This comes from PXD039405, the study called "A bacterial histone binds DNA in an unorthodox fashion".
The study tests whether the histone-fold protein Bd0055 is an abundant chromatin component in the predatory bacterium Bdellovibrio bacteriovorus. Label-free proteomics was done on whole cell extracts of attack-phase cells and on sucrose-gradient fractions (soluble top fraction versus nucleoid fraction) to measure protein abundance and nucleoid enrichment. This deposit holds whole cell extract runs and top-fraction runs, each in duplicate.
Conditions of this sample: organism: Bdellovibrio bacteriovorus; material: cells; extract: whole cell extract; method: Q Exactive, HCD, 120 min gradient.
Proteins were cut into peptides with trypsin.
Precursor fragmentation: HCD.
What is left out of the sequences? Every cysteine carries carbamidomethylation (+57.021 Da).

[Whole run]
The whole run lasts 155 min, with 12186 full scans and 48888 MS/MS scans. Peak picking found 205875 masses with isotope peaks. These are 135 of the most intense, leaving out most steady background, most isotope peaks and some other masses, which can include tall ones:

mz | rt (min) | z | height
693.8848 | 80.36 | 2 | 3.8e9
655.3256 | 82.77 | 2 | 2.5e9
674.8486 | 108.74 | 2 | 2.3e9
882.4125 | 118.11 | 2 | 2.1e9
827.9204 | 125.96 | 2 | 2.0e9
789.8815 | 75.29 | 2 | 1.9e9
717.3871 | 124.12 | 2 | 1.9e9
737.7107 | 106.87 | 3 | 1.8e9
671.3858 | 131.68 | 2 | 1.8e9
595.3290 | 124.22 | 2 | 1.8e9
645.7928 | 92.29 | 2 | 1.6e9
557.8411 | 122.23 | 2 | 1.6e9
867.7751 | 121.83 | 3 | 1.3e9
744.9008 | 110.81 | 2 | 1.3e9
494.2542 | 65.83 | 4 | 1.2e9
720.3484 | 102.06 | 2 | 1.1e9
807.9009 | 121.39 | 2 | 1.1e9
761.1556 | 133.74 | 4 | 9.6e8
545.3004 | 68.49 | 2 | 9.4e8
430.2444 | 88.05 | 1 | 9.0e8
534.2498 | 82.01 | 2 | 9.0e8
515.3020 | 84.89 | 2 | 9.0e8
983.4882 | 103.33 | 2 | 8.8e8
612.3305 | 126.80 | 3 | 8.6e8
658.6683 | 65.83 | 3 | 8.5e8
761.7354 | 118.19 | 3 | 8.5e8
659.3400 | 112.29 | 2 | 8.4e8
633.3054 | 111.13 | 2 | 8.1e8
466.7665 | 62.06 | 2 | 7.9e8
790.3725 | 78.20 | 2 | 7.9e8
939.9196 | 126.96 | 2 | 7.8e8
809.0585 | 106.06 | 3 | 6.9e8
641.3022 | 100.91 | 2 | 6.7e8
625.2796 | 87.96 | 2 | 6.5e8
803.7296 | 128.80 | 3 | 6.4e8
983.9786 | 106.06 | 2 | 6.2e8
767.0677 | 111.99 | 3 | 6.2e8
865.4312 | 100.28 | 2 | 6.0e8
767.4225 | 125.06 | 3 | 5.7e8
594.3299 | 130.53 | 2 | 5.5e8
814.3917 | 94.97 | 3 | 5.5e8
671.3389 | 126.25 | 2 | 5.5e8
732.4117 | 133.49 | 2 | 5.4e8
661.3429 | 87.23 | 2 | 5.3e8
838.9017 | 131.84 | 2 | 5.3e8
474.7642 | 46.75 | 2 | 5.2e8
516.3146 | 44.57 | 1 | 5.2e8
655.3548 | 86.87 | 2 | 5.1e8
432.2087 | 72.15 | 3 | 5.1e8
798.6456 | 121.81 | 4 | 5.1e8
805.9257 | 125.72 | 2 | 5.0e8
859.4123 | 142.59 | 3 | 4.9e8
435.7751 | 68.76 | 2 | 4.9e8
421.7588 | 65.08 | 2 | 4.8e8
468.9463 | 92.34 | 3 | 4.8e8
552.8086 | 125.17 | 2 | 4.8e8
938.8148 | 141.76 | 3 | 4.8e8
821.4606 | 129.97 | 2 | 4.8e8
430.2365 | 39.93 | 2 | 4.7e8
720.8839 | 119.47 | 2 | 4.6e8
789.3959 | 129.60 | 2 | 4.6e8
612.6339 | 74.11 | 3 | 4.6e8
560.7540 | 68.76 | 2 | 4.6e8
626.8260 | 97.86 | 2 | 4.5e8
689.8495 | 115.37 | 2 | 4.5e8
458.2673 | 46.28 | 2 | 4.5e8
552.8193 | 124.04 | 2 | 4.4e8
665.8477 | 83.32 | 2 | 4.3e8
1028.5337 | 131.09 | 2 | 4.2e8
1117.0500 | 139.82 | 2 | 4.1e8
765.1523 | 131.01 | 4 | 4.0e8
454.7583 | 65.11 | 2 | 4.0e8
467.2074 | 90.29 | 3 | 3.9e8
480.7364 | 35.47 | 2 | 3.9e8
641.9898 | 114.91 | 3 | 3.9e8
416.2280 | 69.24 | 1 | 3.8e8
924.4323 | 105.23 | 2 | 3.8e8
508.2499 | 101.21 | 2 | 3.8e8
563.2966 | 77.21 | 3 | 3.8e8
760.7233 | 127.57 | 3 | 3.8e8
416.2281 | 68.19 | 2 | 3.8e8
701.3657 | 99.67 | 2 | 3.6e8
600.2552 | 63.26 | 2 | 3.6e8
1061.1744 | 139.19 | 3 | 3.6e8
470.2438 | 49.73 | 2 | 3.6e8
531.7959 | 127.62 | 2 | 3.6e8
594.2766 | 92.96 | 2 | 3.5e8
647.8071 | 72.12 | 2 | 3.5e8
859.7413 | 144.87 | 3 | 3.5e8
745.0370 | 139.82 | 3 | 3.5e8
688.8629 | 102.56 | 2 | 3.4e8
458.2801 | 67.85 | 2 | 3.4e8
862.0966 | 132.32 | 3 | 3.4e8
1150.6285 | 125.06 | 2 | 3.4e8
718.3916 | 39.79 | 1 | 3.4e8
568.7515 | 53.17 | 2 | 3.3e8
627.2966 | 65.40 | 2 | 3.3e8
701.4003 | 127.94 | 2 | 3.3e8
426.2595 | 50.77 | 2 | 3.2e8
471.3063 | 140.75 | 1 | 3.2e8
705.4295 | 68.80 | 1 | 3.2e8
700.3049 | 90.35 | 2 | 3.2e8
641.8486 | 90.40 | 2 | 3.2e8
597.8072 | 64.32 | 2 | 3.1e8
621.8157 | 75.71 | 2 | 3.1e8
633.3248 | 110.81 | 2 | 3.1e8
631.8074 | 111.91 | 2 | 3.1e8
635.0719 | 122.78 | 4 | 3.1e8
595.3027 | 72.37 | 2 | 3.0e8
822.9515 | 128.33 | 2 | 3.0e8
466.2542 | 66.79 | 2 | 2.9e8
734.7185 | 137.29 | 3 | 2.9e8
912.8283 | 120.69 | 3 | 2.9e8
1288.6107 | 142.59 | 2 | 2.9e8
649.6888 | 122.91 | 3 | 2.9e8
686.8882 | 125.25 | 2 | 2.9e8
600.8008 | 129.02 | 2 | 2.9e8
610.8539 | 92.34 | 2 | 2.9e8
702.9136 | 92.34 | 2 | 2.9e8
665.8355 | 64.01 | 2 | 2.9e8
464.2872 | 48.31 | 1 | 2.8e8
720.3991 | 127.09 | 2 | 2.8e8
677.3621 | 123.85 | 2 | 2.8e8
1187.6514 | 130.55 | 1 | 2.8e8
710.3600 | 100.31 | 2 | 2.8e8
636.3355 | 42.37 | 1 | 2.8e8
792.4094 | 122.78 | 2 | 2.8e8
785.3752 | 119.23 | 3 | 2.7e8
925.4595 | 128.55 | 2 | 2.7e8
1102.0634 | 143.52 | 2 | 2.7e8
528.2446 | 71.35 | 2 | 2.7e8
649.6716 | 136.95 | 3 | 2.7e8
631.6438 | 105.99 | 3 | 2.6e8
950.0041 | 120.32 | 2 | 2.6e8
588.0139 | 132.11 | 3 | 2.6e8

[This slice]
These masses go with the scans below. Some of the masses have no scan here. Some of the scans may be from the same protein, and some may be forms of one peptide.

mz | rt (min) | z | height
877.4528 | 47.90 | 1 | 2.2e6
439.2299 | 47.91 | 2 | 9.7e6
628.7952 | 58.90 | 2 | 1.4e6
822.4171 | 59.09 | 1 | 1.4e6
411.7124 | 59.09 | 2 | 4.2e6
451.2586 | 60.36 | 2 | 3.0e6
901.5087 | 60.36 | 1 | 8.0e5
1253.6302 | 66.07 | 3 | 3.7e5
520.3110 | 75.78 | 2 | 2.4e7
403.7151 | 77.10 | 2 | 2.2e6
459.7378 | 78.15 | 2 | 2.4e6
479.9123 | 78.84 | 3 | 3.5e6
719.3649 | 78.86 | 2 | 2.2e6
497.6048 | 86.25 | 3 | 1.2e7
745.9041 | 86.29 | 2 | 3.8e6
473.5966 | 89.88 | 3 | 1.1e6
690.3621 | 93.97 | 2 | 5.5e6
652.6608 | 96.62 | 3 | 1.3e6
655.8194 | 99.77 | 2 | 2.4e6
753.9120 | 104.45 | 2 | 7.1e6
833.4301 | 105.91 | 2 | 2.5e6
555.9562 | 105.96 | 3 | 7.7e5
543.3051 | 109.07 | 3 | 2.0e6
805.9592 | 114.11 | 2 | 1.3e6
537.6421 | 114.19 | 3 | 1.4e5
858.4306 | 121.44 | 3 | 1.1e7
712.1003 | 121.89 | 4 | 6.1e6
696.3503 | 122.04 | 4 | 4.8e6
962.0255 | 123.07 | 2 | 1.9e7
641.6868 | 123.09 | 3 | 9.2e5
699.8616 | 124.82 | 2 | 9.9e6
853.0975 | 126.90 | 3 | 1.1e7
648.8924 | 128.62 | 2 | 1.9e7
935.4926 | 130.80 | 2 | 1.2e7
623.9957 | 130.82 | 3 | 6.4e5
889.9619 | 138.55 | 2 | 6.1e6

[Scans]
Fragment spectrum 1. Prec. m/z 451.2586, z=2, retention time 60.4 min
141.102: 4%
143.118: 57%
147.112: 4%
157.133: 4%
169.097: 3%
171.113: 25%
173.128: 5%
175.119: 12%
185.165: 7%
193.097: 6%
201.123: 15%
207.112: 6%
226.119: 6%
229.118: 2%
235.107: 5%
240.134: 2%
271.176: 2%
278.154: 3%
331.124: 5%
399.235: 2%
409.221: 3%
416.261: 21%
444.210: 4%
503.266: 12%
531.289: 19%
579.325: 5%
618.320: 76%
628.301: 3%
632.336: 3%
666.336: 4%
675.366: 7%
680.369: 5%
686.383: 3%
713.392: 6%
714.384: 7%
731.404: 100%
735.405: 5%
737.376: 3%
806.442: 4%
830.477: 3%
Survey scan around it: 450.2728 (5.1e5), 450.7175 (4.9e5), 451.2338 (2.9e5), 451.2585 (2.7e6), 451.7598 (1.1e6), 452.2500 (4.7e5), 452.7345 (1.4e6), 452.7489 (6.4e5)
Top candidate: AVLSDQIR - 99%
From: Uncharacterized protein (Bd0221, Q6MR77)
Annotation: a2 = 143.118, b2 = 171.113, int LS-28 = 173.128, y1 = 175.119, int LS = 201.123, y2-17 = 271.176, int SDQ = 331.124, y3-17 = 399.235, y3 = 416.261, int LSDQ = 444.210, y4 = 531.289, y5 = 618.320, y6-18 = 713.392, y6-17 = 714.384, y6 = 731.404, y7 = 830.477

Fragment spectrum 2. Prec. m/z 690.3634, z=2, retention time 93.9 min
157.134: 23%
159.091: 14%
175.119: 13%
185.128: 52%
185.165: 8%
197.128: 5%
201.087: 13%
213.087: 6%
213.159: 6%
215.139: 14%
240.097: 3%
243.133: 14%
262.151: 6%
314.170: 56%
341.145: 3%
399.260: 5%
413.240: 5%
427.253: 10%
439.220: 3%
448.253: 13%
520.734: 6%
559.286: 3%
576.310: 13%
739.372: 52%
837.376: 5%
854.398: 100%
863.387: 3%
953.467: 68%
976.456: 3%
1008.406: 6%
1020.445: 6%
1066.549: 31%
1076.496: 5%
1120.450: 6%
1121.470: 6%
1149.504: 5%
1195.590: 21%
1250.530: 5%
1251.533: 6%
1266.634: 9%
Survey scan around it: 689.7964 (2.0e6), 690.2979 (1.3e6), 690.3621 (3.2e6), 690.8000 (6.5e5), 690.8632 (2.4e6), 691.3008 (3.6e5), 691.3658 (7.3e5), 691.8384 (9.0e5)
Top candidate: LAELVDYQSVSR - 99%
From: Uncharacterized protein (Bd0221, Q6MR77)
Annotation: a2 = 157.134, y1 = 175.119, b2 = 185.128, int LV-28 = 185.165, int AE = 201.087, int LV = 213.159, int EL-28 = 215.139, int EL = 243.133, y2 = 262.151, b3 = 314.170, a4 = 399.260, int AELV = 413.240, b4 = 427.253, y4 = 448.253, y5-17 = 559.286, y5 = 576.310, y6 = 739.372, y7-17 = 837.376, y7 = 854.398, y8 = 953.467, y9 = 1066.549, y10 = 1195.590, y11 = 1266.634

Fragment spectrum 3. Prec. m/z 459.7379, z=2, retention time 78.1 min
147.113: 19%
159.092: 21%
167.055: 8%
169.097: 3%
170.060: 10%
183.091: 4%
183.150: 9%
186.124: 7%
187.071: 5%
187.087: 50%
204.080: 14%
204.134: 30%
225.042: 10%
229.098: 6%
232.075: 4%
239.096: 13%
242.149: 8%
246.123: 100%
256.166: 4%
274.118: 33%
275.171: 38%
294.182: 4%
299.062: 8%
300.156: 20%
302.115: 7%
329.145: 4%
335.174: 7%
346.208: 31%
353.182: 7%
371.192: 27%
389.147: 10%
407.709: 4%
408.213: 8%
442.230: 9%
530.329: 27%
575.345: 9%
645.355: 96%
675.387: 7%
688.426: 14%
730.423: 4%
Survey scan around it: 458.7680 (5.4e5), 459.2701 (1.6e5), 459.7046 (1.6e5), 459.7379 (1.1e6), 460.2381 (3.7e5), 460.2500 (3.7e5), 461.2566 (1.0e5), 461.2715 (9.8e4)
Top candidate: SWDALAAGK - 99%
From: DUF3108 domain-containing protein (Bd2103, Q6MLB1)
Annotation: y1 = 147.113, Imm-W = 159.092, y2-18 = 186.124, int DA = 187.071, y2 = 204.134, a2 = 246.123, int ALA = 256.166, b2 = 274.118, y3 = 275.171, int DAL = 300.156, int WD = 302.115, y4 = 346.208, int DALA = 371.192, b3 = 389.147, y8-17(2+) = 407.709, y6 = 530.329, y7 = 645.355

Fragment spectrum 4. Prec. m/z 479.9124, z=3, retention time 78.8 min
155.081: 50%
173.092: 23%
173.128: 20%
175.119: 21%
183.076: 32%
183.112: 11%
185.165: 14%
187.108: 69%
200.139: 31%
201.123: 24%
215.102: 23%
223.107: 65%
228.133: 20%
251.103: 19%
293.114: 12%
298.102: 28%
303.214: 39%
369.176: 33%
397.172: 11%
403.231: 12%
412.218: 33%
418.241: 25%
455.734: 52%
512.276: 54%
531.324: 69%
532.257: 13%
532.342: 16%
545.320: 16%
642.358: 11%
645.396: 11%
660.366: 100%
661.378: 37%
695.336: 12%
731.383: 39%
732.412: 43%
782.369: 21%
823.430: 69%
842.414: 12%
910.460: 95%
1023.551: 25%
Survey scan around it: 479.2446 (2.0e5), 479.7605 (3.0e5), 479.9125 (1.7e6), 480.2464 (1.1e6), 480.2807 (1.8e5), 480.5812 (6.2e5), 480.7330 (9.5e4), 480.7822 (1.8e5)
Top candidate: EADVLSYEIDRK - 99%
From: DUF3108 domain-containing protein (Bd2103, Q6MLB1)
Annotation: a2 = 173.092, int LS-28 = 173.128, b2-18 = 183.076, int LS-18 = 183.112, int DV-28 = 187.108, int LS = 201.123, int DV = 215.102, int SY-28 = 223.107, int SY = 251.103, int YE = 293.114, b3-18 = 298.102, y2 = 303.214, b4-18 = 397.172, y6(2+) = 412.218, y3 = 418.241, y7(2+) = 455.734, y8(2+) = 512.276, y4 = 531.324, y5-18 = 642.358, y5 = 660.366, y6 = 823.430, y7 = 910.460, y8 = 1023.551

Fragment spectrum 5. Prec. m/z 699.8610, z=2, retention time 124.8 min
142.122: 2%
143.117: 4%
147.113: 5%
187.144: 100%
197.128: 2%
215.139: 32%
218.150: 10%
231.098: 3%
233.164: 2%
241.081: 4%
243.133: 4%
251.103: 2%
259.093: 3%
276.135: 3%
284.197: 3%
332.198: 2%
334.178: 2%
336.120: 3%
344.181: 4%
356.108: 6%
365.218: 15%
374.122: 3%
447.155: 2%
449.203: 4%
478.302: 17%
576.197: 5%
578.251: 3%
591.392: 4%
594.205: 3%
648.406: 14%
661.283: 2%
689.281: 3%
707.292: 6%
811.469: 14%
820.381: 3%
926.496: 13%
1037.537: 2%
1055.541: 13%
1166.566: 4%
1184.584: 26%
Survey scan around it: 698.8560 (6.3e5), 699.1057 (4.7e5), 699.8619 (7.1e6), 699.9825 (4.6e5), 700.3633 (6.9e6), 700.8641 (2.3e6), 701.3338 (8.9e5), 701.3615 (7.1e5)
Top candidate: TLEEDYGILFAK - 99%
From: Uncharacterized protein (Bd0221, Q6MR77)
Annotation: y1 = 147.113, a2 = 187.144, b2-18 = 197.128, b2 = 215.139, y2 = 218.150, int EE-28 = 231.098, int EE-18 = 241.081, int LE = 243.133, int EE = 259.093, int GIL = 284.197, int LFA = 332.198, int YGI = 334.178, int DYG = 336.120, b3 = 344.181, int EED-18 = 356.108, y3 = 365.218, int EED = 374.122, int DYGI = 449.203, y4 = 478.302, y5 = 591.392, y6 = 648.406, y7 = 811.469, y8 = 926.496, y9-18 = 1037.537, y9 = 1055.541, y10-18 = 1166.566, y10 = 1184.584

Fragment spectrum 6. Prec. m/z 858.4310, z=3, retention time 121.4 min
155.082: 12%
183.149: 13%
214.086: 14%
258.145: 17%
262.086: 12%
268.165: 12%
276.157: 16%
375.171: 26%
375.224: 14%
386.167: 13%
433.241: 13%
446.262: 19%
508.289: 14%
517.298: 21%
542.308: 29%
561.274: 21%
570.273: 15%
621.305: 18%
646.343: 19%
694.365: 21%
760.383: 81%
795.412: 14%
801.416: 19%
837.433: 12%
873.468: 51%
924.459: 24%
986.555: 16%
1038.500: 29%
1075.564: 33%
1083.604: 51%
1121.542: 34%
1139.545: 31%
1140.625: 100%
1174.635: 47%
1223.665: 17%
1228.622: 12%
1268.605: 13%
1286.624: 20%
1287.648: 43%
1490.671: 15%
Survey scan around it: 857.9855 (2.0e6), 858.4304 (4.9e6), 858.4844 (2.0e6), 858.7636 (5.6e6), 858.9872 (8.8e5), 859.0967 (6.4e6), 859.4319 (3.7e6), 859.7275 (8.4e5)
Top candidate: LSIGHWTENTFM(ox)GPLINEAAVEK - 99%
From: Succinylglutamic semialdehyde dehydrogenase (astD, Q6MRF6)
Annotation: int GP = 155.082, y2-18 = 258.145, int GPL = 268.165, y2 = 276.157, y3 = 375.224, int NEAA = 386.167, y4 = 446.262, b5 = 508.289, y5 = 517.298, y10(2+) = 542.308, b10-18(2+) = 561.274, b10(2+) = 570.273, y6 = 646.343, b6 = 694.365, y7 = 760.383, b7 = 795.412, y8 = 873.468, b8 = 924.459, y9 = 986.555, b9 = 1038.500, y10 = 1083.604, b10-18 = 1121.542, b10 = 1139.545, y11 = 1140.625, y12-64 = 1223.665, b11-18 = 1268.605, b11 = 1286.624, y12 = 1287.648, b13 = 1490.671

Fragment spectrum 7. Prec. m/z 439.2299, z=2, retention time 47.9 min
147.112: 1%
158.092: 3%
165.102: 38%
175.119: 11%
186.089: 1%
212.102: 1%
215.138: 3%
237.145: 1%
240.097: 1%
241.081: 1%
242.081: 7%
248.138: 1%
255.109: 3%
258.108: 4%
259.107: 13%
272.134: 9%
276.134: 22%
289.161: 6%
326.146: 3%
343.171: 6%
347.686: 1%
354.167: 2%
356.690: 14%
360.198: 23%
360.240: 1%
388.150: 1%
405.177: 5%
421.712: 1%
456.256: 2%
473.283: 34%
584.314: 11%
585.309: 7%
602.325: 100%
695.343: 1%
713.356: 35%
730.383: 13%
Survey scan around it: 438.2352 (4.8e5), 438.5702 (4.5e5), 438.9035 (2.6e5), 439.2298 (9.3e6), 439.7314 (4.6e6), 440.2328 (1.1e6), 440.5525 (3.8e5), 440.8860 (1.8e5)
Top candidate: FQEIANR - 99%
From: Succinylglutamic semialdehyde dehydrogenase (astD, Q6MRF6)
Annotation: y1-17 = 158.092, y1 = 175.119, int AN = 186.089, y4(2+) = 237.145, int QE-18 = 240.097, a2 = 248.138, int QE = 258.108, b2-17 = 259.107, y2-17 = 272.134, b2 = 276.134, y2 = 289.161, y3-17 = 343.171, y6-18(2+) = 356.690, y3 = 360.198, b3-17 = 388.150, b3 = 405.177, y4-17 = 456.256, y4 = 473.283, y5-18 = 584.314, y5 = 602.325, y6-17 = 713.356, y6 = 730.383

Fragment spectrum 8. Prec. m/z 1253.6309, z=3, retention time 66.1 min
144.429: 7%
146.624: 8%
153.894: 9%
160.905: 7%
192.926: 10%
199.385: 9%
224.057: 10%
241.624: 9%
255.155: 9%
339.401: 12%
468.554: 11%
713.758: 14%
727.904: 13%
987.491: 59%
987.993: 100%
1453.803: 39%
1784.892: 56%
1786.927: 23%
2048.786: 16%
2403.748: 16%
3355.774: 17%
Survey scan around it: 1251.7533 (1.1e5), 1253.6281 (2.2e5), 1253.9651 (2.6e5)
Top candidate: unidentified

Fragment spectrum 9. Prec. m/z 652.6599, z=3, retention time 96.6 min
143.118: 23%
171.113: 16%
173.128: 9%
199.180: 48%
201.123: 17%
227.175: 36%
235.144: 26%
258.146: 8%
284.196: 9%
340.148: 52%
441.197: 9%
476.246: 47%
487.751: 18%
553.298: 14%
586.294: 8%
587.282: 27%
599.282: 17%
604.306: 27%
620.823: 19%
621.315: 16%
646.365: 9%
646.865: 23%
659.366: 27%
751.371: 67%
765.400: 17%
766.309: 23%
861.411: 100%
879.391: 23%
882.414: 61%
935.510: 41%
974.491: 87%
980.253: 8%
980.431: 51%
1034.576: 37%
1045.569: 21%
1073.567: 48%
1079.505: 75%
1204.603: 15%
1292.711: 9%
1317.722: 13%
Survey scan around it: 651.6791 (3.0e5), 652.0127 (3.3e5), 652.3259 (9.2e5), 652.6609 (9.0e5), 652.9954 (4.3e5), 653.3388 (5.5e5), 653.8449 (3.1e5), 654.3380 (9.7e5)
Top candidate: YVTRPEDLVMFQSNQK picked at isotope +1 - 90%
From: D,D-heptose 1,7-bisphosphate phosphatase (hisB, Q6MJ42)
Annotation: int VT-28 = 173.128, int VT = 201.123, a2 = 235.144, y2-17 = 258.146, y4 = 476.246, b8(2+) = 487.751, y5-18 = 586.294, y5-17 = 587.282, y5 = 604.306, y6 = 751.371, b7 = 861.411, y7 = 882.414, b8 = 974.491, a9 = 1045.569, b9 = 1073.567, b10 = 1204.603

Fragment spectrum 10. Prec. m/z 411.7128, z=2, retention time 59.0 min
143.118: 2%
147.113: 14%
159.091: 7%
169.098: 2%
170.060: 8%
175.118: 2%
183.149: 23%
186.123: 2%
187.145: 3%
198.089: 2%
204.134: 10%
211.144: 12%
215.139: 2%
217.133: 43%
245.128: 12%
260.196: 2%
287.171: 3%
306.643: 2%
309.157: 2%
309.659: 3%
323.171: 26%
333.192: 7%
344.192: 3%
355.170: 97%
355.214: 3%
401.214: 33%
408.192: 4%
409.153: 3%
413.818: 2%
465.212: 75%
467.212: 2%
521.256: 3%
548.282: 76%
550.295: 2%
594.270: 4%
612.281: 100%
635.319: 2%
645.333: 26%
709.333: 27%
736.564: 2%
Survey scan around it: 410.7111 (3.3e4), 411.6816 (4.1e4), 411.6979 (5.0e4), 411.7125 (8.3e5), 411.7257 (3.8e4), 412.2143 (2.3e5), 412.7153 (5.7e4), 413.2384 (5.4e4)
Top candidate: LPFGGM(ox)GK - 99%
From: Succinylglutamic semialdehyde dehydrogenase (astD, Q6MRF6)
Annotation: y1 = 147.113, a2 = 183.149, y2-18 = 186.123, y2 = 204.134, b2 = 211.144, int PF-28 = 217.133, int PF = 245.128, y3-64 = 287.171, y6(2+) = 306.643, y7-64(2+) = 323.171, y4-64 = 344.192, y7(2+) = 355.170, y5-64 = 401.214, y4 = 408.192, int FGGM(ox) = 409.153, y5 = 465.212, y6-64 = 548.282, y6 = 612.281, y7-64 = 645.333, y7 = 709.333

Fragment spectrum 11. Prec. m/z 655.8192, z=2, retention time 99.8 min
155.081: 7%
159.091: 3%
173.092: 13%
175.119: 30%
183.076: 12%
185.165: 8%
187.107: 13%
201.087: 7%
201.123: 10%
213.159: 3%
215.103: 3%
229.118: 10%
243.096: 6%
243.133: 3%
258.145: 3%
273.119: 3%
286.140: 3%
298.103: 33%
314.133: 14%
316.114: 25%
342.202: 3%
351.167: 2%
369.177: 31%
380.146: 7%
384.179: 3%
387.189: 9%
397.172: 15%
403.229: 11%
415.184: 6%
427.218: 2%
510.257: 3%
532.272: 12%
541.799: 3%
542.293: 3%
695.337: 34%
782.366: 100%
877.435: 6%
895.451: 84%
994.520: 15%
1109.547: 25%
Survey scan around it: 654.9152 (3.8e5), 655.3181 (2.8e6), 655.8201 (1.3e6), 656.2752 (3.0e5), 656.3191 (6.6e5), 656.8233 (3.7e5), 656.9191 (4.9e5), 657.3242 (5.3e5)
Top candidate: EADVLSYEIDR picked at isotope +1 - 99%
From: DUF3108 domain-containing protein (Bd2103, Q6MLB1)
Annotation: a2 = 173.092, y1 = 175.119, b2-18 = 183.076, int VL-28 = 185.165, int DV-28 = 187.107, b2 = 201.087, int LS = 201.123, int VL = 213.159, int DV = 215.103, int ID = 229.118, int EI = 243.133, y2-17 = 273.119, int ADV = 286.140, b3-18 = 298.103, b3 = 316.114, int SYE = 380.146, a4 = 387.189, b4-18 = 397.172, y3 = 403.229, b4 = 415.184, b5-18 = 510.257, y4 = 532.272, y5 = 695.337, y6 = 782.366, y7-18 = 877.435, y7 = 895.451, y8 = 994.520, y9 = 1109.547

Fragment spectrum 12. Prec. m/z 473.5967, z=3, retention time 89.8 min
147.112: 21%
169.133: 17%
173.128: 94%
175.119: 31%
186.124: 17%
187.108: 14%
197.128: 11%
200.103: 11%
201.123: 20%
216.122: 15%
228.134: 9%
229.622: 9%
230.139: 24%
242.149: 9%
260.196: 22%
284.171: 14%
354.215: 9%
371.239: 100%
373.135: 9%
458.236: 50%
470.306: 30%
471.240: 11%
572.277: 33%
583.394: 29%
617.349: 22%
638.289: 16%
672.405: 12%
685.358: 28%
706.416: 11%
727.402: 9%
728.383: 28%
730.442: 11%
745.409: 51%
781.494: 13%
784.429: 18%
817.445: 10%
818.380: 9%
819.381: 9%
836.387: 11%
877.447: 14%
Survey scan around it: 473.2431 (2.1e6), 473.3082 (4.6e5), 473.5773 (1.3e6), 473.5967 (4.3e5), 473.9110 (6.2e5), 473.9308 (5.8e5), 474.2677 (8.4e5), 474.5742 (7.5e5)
Top candidate: NN(deam)GHTLPTLVPVR - 65% / N(deam)NGHTLPTLVPVR - 25%
From: Uncharacterized protein (Bd0221, Q6MR77)
Annotation under the best match: y1 = 175.119, y3(2+) = 186.124, y3-17 = 354.215, y3 = 371.239, y4 = 470.306, y5 = 583.394, b6 = 638.289, y7 = 781.494, b8-18 = 818.380, b8-18 M+1 = 819.381, b8 = 836.387

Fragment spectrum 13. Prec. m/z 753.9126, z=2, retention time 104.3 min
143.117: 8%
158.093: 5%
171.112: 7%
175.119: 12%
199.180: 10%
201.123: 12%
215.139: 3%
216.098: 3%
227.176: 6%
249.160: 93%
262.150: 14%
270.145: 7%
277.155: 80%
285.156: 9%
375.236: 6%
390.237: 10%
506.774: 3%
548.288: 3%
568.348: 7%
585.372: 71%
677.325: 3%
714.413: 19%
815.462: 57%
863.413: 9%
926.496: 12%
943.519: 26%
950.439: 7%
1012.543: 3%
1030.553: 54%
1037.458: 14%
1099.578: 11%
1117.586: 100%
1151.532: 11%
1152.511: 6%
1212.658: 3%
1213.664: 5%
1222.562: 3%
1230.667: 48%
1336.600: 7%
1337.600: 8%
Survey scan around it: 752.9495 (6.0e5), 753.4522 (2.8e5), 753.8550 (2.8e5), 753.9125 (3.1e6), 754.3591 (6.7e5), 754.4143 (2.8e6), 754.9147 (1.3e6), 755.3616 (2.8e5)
Top candidate: LYLSSQTEPLLSR - 99%
From: Uncharacterized protein (Bd0221, Q6MR77)
Annotation: y1-17 = 158.093, y1 = 175.119, int LL-28 = 199.180, int LS = 201.123, int SQ = 216.098, int LL = 227.176, a2 = 249.160, y2 = 262.150, b2 = 277.155, y3 = 375.236, b3 = 390.237, y9-18(2+) = 506.774, y5-17 = 568.348, y5 = 585.372, y6 = 714.413, y7 = 815.462, y8-17 = 926.496, y8 = 943.519, y9-18 = 1012.543, y9 = 1030.553, y10-18 = 1099.578, y10 = 1117.586, y11-18 = 1212.658, y11 = 1230.667

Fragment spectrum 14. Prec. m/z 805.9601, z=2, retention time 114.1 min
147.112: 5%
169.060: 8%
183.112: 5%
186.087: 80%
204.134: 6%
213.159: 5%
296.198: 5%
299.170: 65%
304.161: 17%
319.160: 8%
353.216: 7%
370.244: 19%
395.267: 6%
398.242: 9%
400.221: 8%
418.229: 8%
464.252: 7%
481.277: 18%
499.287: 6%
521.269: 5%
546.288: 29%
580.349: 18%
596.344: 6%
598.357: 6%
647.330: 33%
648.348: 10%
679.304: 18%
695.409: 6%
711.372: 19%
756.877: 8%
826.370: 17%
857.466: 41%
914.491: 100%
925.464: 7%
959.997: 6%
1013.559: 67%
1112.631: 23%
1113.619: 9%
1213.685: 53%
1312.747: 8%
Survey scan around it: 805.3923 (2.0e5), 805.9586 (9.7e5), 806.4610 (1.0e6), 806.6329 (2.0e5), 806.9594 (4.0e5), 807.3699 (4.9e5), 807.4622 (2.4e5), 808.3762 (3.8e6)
Top candidate: GQLVTVVGPITGAVDGK - 99%
From: Uncharacterized lipoprotein YeaY (yeaY, P0AA91, Escherichia coli)
Annotation: y1 = 147.112, b2-17 = 169.060, b2 = 186.087, y2 = 204.134, int LV = 213.159, b3 = 299.170, y3 = 319.160, int VVGP = 353.216, a4 = 370.244, b4 = 398.242, y4-18 = 400.221, y4 = 418.229, b5-18 = 481.277, b5 = 499.287, y6 = 546.288, b6-18 = 580.349, b6 = 598.357, y7 = 647.330, y9 = 857.466, y10 = 914.491, y11 = 1013.559, y12 = 1112.631, y13 = 1213.685, y14 = 1312.747

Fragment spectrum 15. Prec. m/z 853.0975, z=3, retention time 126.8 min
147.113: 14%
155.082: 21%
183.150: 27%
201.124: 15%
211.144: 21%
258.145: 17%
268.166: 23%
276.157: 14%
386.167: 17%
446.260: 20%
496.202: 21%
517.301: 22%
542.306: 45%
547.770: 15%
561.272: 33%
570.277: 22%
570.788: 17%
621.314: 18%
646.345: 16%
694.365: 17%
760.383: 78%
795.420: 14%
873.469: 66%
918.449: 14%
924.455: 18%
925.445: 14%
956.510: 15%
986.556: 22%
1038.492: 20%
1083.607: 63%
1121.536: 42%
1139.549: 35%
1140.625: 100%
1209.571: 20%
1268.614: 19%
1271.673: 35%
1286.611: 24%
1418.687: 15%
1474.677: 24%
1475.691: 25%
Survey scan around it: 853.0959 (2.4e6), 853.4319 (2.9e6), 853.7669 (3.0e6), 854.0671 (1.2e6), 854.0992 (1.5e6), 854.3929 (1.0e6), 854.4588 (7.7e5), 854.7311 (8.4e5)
Compared with scan 6, the neutral mass is about 16.00 Da lighter. Recurring here: scan 6's y5, y6, y7, y8, y9, y10, y10(2+) and y11. Moved by the same mass: scan 6's b13 to 1474.677, y12 to 1271.673.
Top candidate: LSIGHWTENTFMGPLINEAAVEK - 99%
From: Succinylglutamic semialdehyde dehydrogenase (astD, Q6MRF6)
Annotation: y1 = 147.113, int GP = 155.082, int PL-28 = 183.150, b2 = 201.124, int PL = 211.144, y2-18 = 258.145, int GPL = 268.166, y2 = 276.157, int NEAA = 386.167, y4 = 446.260, y5 = 517.301, y10(2+) = 542.306, b10-18(2+) = 561.272, b10(2+) = 570.277, y6 = 646.345, b6 = 694.365, y7 = 760.383, b7 = 795.420, y8 = 873.469, b8 = 924.455, y9 = 986.556, b9 = 1038.492, y10 = 1083.607, b10-18 = 1121.536, b10 = 1139.549, y11 = 1140.625, b11-18 = 1268.614, y12 = 1271.673, b11 = 1286.611, b13 = 1474.677, b13 M+1 = 1475.691

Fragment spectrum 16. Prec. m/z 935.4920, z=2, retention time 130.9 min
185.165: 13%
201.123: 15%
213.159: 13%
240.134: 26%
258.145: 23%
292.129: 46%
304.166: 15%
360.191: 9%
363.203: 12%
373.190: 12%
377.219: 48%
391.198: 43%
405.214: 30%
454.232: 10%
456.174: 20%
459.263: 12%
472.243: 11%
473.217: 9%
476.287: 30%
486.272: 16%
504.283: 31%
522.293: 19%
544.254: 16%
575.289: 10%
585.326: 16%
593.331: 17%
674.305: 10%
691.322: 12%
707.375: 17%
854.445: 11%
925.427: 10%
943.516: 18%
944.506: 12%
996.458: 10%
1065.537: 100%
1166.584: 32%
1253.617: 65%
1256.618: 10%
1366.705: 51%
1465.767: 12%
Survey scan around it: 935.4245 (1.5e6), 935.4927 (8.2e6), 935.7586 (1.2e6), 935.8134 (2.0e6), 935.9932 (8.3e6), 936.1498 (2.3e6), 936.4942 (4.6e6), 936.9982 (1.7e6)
Top candidate: LSGFVLSTPNFNAFVEK - 99%
From: DUF3108 domain-containing protein (Bd2103, Q6MLB1)
Annotation: int VL-28 = 185.165, b2 = 201.123, int VL = 213.159, b3-18 = 240.134, b3 = 258.145, int SGF = 292.129, int GFV = 304.166, a4 = 377.219, int SGFV = 391.198, b4 = 405.214, int PNFN = 473.217, a5 = 476.287, b5-18 = 486.272, b5 = 504.283, y4 = 522.293, int PNFNA = 544.254, y10-17(2+) = 575.289, y5 = 593.331, int PNFNAF = 691.322, y6 = 707.375, y7 = 854.445, y9 = 1065.537, y10 = 1166.584, y11 = 1253.617, y12 = 1366.705, y13 = 1465.767

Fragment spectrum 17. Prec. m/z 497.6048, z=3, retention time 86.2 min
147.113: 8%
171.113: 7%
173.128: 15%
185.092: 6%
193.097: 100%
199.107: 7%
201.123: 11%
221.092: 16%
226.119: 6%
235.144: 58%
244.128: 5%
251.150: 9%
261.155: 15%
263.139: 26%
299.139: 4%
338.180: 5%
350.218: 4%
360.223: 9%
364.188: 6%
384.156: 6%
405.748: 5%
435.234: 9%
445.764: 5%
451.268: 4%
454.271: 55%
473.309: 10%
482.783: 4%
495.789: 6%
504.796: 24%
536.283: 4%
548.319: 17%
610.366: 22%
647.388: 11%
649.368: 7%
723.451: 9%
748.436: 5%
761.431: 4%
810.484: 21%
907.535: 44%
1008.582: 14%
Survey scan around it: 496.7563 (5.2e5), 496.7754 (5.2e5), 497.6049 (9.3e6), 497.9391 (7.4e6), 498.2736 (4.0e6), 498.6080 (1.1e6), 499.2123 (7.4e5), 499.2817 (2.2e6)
Top candidate: GYYVTPSIHLVNK - 99%
From: Succinylglutamic semialdehyde dehydrogenase (astD, Q6MRF6)
Annotation: y1 = 147.113, int TP-28 = 171.113, int VT-28 = 173.128, int PS = 185.092, a2 = 193.097, int TP = 199.107, int VT = 201.123, b2 = 221.092, int YV-28 = 235.144, y2-17 = 244.128, int IH = 251.150, y2 = 261.155, int YV = 263.139, int SIH = 338.180, int HLV = 350.218, y3 = 360.223, int YVT = 364.188, b3 = 384.156, y7(2+) = 405.748, int PSIH = 435.234, int SIHL = 451.268, y8(2+) = 454.271, y4 = 473.309, y9-18(2+) = 495.789, y9(2+) = 504.796, int PSIHL = 548.319, y5 = 610.366, int PSIHLV = 647.388, y6 = 723.451, y7 = 810.484, y8 = 907.535, y9 = 1008.582

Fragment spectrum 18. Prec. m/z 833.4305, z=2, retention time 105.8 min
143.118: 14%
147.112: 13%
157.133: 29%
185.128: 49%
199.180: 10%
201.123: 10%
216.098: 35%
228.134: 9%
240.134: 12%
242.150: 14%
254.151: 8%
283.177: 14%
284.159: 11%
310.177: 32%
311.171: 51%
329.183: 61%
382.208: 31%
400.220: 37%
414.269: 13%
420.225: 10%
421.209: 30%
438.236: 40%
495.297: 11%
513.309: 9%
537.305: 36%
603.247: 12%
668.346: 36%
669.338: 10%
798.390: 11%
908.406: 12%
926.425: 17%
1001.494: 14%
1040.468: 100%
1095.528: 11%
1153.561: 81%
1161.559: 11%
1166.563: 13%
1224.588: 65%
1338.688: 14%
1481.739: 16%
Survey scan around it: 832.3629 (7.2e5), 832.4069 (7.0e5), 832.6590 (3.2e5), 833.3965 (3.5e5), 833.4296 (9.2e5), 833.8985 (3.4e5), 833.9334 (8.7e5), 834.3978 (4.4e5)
Top candidate: IAGSLALNEEMVQYK - 99%
From: Uncharacterized protein (Bd0221, Q6MR77)
Annotation: y1 = 147.112, a2 = 157.133, b2 = 185.128, int SL = 201.123, int AGS = 216.098, int LN = 228.134, b3 = 242.150, y2 = 310.177, b4-18 = 311.171, b4 = 329.183, y3-18 = 420.225, y3-17 = 421.209, y3 = 438.236, b6-18 = 495.297, b6 = 513.309, y4 = 537.305, y5 = 668.346, y11(2+) = 669.338, y7-18 = 908.406, y7 = 926.425, y8 = 1040.468, y9 = 1153.561, y10 = 1224.588, b13-18 = 1338.688, y13 = 1481.739

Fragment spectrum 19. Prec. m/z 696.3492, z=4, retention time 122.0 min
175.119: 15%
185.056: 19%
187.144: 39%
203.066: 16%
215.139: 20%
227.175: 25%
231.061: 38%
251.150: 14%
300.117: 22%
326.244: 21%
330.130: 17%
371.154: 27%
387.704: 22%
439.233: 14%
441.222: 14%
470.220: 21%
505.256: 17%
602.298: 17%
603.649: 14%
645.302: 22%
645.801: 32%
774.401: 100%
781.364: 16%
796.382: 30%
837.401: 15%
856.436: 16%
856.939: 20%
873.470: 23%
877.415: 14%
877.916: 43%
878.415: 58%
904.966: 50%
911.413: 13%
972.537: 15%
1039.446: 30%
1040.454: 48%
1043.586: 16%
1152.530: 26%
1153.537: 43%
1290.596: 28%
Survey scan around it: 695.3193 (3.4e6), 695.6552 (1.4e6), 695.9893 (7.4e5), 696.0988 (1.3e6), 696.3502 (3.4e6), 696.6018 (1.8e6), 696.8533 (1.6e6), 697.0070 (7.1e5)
Top candidate: unassigned

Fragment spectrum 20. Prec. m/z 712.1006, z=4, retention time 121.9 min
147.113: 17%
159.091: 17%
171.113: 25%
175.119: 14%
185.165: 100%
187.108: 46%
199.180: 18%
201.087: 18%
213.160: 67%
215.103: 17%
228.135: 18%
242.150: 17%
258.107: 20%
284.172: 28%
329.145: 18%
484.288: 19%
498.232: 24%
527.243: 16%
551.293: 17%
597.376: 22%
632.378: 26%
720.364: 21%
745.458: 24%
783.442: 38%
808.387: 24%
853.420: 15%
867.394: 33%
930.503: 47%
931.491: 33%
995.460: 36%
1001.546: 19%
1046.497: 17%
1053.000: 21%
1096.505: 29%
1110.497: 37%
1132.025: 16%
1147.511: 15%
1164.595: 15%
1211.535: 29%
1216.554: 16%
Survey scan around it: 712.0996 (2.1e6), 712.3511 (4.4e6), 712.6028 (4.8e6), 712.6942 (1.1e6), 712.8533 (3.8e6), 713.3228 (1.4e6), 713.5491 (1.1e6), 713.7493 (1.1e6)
Top candidate: VLLGAEASSAESHQWDYAFADLSLHK - 90%
From: D,D-heptose 1,7-bisphosphate phosphatase (hisB, Q6MJ42)
Annotation: y1 = 147.113, Imm-W = 159.091, int LG = 171.113, a2 = 185.165, int AE = 201.087, b2 = 213.160, int LGA = 242.150, int GAE = 258.107, y2 = 284.172, int GAEA = 329.145, y4 = 484.288, y5 = 597.376, y7 = 783.442, y8 = 930.503, y9 = 1001.546, y18(2+) = 1053.000, y19(2+) = 1096.505, y20(2+) = 1132.025, y10 = 1164.595, b23-17(2+) = 1216.554

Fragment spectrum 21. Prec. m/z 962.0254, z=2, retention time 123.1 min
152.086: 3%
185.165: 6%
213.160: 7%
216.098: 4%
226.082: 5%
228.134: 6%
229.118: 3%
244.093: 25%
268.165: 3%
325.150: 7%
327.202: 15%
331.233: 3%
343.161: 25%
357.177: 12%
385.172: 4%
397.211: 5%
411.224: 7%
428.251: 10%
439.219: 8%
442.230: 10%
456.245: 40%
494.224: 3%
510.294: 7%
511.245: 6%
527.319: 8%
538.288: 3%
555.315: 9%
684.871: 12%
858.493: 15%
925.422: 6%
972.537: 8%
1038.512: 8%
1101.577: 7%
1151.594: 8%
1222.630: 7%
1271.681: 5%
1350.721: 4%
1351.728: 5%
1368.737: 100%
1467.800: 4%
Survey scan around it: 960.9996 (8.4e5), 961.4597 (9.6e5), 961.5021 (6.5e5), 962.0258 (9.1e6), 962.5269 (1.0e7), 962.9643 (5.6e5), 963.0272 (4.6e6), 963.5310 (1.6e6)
Top candidate: VLNEVPGLENPTSELLAK - 99%
From: 6-carboxy-5,6,7,8-tetrahydropterin synthase (ygcM, Q6MLY9)
Annotation: a2 = 185.165, b2 = 213.160, int NE-28 = 216.098, int NE-18 = 226.082, int LN = 228.134, int EV = 229.118, int NE = 244.093, int PGL = 268.165, int NEV-18 = 325.150, b3 = 327.202, y3 = 331.233, int NEV = 343.161, int LNE = 357.177, int PGLE = 397.211, a4 = 428.251, b4-17 = 439.219, b4 = 456.245, a5 = 527.319, b5-17 = 538.288, b5 = 555.315, y13(2+) = 684.871, y8 = 858.493, y9 = 972.537, y10 = 1101.577, y12 = 1271.681, y13-18 = 1350.721, y13-18 M+1 = 1351.728, y13 = 1368.737, y14 = 1467.800

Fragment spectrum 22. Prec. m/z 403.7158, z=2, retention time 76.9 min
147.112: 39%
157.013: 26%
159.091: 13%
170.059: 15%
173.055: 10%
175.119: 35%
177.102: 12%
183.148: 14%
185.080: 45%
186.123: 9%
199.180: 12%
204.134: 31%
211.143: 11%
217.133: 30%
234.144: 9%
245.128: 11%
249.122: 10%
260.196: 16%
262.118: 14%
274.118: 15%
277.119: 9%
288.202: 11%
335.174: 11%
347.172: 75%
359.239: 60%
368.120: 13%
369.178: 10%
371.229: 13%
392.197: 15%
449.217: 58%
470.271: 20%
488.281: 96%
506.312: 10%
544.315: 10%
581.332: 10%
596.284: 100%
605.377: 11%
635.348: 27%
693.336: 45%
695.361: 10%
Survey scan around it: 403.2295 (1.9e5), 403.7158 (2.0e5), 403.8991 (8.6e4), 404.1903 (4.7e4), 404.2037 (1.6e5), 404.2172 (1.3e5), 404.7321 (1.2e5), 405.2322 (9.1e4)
Compared with scan 10, the neutral mass is about 15.99 Da lighter. Recurring here: that scan's b2, y1 and y2. Moved by the same mass, divided by the ion's charge: that scan's y4 to 392.197, y5 to 449.217, y6 to 596.284, y7 to 693.336, y7(2+) to 347.172.
Top candidate: LPFGGMGK - 99%
From: Succinylglutamic semialdehyde dehydrogenase (astD, Q6MRF6)
Annotation: y1 = 147.112, a2 = 183.148, y2-18 = 186.123, y2 = 204.134, b2 = 211.143, int PF-28 = 217.133, int PF = 245.128, int FGG = 262.118, y3 = 335.174, y7(2+) = 347.172, y4 = 392.197, y5 = 449.217, y6 = 596.284, y7 = 693.336

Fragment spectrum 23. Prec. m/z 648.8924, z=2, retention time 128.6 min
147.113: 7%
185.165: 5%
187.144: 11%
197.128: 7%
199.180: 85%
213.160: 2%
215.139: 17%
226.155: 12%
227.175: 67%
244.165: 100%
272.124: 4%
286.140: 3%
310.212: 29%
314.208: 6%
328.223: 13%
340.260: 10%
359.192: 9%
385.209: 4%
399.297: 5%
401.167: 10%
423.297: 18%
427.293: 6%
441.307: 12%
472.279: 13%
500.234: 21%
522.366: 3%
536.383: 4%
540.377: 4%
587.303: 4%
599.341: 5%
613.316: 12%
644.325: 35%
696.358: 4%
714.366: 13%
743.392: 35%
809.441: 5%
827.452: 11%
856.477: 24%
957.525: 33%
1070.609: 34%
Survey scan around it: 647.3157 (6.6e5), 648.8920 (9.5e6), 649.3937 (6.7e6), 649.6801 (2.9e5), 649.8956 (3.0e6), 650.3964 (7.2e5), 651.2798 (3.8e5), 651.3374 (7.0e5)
Top candidate: LILTLVGDLDPK - 99%
From: 6-carboxy-5,6,7,8-tetrahydropterin synthase (ygcM, Q6MLY9)
Annotation: y1 = 147.113, int LV-28 = 185.165, int LT-28 = 187.144, int LT-18 = 197.128, a2 = 199.180, int LV = 213.160, int LT = 215.139, y2-18 = 226.155, b2 = 227.175, y2 = 244.165, int VGD = 272.124, int GDL = 286.140, int ILT-18 = 310.212, int TLV = 314.208, int ILT = 328.223, b3 = 340.260, y3 = 359.192, int LVGD = 385.209, int GDLD = 401.167, b4-18 = 423.297, int LTLV = 427.293, b4 = 441.307, y4 = 472.279, b5-18 = 536.383, y5 = 587.303, y6 = 644.325, y7 = 743.392, y8 = 856.477, y9 = 957.525, y10 = 1070.609

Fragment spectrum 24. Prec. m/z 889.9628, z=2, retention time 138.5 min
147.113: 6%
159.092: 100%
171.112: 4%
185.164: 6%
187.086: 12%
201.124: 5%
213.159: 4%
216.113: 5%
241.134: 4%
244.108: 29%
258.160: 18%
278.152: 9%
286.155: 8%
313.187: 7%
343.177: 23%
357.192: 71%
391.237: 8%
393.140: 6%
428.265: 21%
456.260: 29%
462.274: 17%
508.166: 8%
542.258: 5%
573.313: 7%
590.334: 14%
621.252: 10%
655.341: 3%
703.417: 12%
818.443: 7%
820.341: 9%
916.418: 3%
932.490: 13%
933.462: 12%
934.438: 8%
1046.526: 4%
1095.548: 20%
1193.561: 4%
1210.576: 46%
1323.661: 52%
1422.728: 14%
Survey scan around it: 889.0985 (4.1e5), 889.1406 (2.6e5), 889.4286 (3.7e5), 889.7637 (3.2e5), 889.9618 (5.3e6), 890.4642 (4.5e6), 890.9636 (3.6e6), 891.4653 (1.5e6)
Top candidate: IGWVIDYNDIQALMK - 99%
From: 6-carboxy-5,6,7,8-tetrahydropterin synthase (ygcM, Q6MLY9)
Annotation: y1 = 147.113, Imm-W = 159.092, b2 = 171.112, int VI-28 = 185.164, int VI = 213.159, int GW-28 = 216.113, int GW = 244.108, int WV-28 = 258.160, y2 = 278.152, int WV = 286.155, int IQA = 313.187, int GWV = 343.177, b3 = 357.192, y3 = 391.237, int DYN = 393.140, a4 = 428.265, b4 = 456.260, y4 = 462.274, int DYND = 508.166, y5 = 590.334, y6 = 703.417, y7 = 818.443, y8 = 932.490, y9 = 1095.548, y10 = 1210.576, y11 = 1323.661, y12 = 1422.728

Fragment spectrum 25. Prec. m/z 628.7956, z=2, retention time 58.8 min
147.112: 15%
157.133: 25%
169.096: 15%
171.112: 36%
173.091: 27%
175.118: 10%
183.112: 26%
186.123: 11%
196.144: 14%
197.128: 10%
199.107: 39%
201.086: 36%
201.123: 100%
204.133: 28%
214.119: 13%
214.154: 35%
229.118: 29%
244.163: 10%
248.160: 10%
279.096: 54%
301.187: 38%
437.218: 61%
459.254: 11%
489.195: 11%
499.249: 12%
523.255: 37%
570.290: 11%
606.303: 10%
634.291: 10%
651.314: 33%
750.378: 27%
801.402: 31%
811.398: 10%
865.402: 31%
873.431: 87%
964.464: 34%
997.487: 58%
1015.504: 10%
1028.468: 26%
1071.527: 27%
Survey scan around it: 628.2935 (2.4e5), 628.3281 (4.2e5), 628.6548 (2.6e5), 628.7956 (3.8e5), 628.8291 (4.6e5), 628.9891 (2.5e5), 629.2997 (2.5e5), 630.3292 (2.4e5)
Top candidate: EVYDVQSAAM(ox)K - 99%
From: Uncharacterized protein (Bd0221, Q6MR77)
Annotation: y1 = 147.112, a2 = 201.123, b2 = 229.118, y3-64 = 301.187, y5-64 = 459.254, b4-18 = 489.195, y5 = 523.255, y6-17 = 634.291, y6 = 651.314, y7 = 750.378, y8-64 = 801.402, y8 = 865.402, y9-64 = 964.464, y9 = 1028.468

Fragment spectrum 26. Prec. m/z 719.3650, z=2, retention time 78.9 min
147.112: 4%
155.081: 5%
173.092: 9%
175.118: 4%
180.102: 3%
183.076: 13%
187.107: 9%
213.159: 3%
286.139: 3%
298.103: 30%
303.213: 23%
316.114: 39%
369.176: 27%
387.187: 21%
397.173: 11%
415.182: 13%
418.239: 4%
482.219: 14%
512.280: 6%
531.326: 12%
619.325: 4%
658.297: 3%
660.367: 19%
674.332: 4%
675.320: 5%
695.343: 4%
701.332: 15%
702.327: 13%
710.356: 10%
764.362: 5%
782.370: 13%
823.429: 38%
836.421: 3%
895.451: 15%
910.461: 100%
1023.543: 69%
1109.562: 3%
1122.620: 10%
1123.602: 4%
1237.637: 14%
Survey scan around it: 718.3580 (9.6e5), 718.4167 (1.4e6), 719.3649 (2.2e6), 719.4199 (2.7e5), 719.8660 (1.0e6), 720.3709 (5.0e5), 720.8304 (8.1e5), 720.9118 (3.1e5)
Same neutral mass as scan 4, in a different charge state and at about the same time. The peaks in common include scan 4's y2, y3, y4, y5, y6, y7, y8 and y8(2+).
Top candidate: EADVLSYEIDRK - 99%
From: DUF3108 domain-containing protein (Bd2103, Q6MLB1)
Annotation: y1 = 147.112, a2 = 173.092, b2-18 = 183.076, int VL = 213.159, int ADV = 286.139, b3-18 = 298.103, y2 = 303.213, b3 = 316.114, a4 = 387.187, b4-18 = 397.173, b4 = 415.182, y3 = 418.239, y8(2+) = 512.280, y4 = 531.326, y10(2+) = 619.325, y5 = 660.367, parent-18(2+) = 710.356, y6 = 823.429, y7 = 910.461, y8 = 1023.543, y9 = 1122.620, y10 = 1237.637

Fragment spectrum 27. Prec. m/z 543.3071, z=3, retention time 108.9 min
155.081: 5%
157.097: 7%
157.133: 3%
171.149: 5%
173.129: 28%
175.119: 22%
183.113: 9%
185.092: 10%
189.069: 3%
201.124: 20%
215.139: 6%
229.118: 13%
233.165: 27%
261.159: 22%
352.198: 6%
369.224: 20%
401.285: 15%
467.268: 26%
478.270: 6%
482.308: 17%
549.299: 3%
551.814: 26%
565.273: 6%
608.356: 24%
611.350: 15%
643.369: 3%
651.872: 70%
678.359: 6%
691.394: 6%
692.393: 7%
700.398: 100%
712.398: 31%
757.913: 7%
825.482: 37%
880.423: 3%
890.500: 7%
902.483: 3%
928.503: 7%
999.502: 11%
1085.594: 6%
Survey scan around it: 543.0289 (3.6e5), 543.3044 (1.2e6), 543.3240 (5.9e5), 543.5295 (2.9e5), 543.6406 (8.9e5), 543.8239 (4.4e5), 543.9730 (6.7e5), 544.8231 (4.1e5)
Top candidate: IDPSISTIREDLIR - 99%
From: Uncharacterized protein (Bd0221, Q6MR77)
Annotation: int PS-28 = 157.097, y1 = 175.119, int PS = 185.092, a2 = 201.124, int TI = 215.139, b2 = 229.118, y3 = 401.285, y12(3+) = 467.268, y9(2+) = 551.814, y10(2+) = 608.356, y11(2+) = 651.872, y12-18(2+) = 691.394, y12(2+) = 700.398, y13(2+) = 757.913, y9-17 = 1085.594

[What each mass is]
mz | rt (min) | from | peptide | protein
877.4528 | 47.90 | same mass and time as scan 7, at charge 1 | FQEIANR | astD
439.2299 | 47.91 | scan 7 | FQEIANR | astD
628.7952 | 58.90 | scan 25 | EVYDVQSAAM(ox)K | Uncharacterized protein (Q6MR77)
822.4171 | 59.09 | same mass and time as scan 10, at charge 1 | LPFGGM(ox)GK | astD
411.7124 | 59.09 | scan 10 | LPFGGM(ox)GK | astD
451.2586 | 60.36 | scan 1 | AVLSDQIR | Uncharacterized protein (Q6MR77)
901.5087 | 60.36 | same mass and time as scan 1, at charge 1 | AVLSDQIR | Uncharacterized protein (Q6MR77)
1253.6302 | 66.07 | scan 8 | unknown | -
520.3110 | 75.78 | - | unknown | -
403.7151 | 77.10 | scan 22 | LPFGGMGK | astD
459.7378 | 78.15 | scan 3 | SWDALAAGK | DUF3108 domain-containing protein (Q6MLB1)
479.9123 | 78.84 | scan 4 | EADVLSYEIDRK | DUF3108 domain-containing protein (Q6MLB1)
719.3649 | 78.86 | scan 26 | EADVLSYEIDRK | DUF3108 domain-containing protein (Q6MLB1)
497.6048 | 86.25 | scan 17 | GYYVTPSIHLVNK | astD
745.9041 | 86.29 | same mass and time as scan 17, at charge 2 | GYYVTPSIHLVNK | astD
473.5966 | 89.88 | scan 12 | NN(deam)GHTLPTLVPVR (site uncertain) | Uncharacterized protein (Q6MR77)
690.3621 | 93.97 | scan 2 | LAELVDYQSVSR | Uncharacterized protein (Q6MR77)
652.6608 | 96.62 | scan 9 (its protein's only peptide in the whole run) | YVTRPEDLVMFQSNQK picked at isotope +1 | hisB (rests on one peptide)
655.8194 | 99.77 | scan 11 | EADVLSYEIDR picked at isotope +1 | DUF3108 domain-containing protein (Q6MLB1)
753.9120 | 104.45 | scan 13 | LYLSSQTEPLLSR | Uncharacterized protein (Q6MR77)
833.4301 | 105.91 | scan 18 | IAGSLALNEEMVQYK | Uncharacterized protein (Q6MR77)
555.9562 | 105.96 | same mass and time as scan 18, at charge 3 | IAGSLALNEEMVQYK | Uncharacterized protein (Q6MR77)
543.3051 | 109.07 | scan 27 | IDPSISTIREDLIR | Uncharacterized protein (Q6MR77)
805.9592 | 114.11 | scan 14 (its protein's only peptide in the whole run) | GQLVTVVGPITGAVDGK | yeaY (rests on one peptide)
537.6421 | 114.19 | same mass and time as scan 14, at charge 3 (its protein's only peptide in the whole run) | GQLVTVVGPITGAVDGK | yeaY (rests on one peptide)
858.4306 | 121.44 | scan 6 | LSIGHWTENTFM(ox)GPLINEAAVEK | astD
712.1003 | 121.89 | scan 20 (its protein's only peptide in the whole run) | VLLGAEASSAESHQWDYAFADLSLHK | hisB (rests on one peptide)
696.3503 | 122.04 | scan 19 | unknown | -
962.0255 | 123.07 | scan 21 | VLNEVPGLENPTSELLAK | ygcM
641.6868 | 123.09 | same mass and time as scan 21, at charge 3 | VLNEVPGLENPTSELLAK | ygcM
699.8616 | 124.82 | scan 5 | TLEEDYGILFAK | Uncharacterized protein (Q6MR77)
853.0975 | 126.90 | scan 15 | LSIGHWTENTFMGPLINEAAVEK | astD
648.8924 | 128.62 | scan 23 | LILTLVGDLDPK | ygcM
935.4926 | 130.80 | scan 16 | LSGFVLSTPNFNAFVEK | DUF3108 domain-containing protein (Q6MLB1)
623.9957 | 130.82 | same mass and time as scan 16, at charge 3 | LSGFVLSTPNFNAFVEK | DUF3108 domain-containing protein (Q6MLB1)
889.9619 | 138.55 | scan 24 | IGWVIDYNDIQALMK | ygcM

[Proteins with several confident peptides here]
- Scans 1, 2, 5, 12, 13, 18, 25 and 27: 8 peptides of Uncharacterized protein (Bd0221, Q6MR77). These scans cover residues 91-117, 198-211, 263-275, 283-318 and 327-334 of its 417 residues.
- Scans 3, 4, 11, 16 and 26: 4 peptides of DUF3108 domain-containing protein (Bd2103, Q6MLB1). These scans cover residues 89-100 and 133-158 of its 255 residues.
- Scans 6, 7, 10, 15, 17 and 22: 4 peptides of Succinylglutamic semialdehyde dehydrogenase (astD, Q6MRF6). These scans cover residues 318-340, 344-350, 368-380 and 456-463 of its 505 residues.
- Scans 9 and 20: 2 peptides of D,D-heptose 1,7-bisphosphate phosphatase (hisB, Q6MJ42). These scans cover residues 60-75 and 90-115 of its 327 residues.
- Scans 21, 23 and 24: 3 peptides of 6-carboxy-5,6,7,8-tetrahydropterin synthase (ygcM, Q6MLY9). These scans cover residues 51-77 and 87-104 of its 135 residues.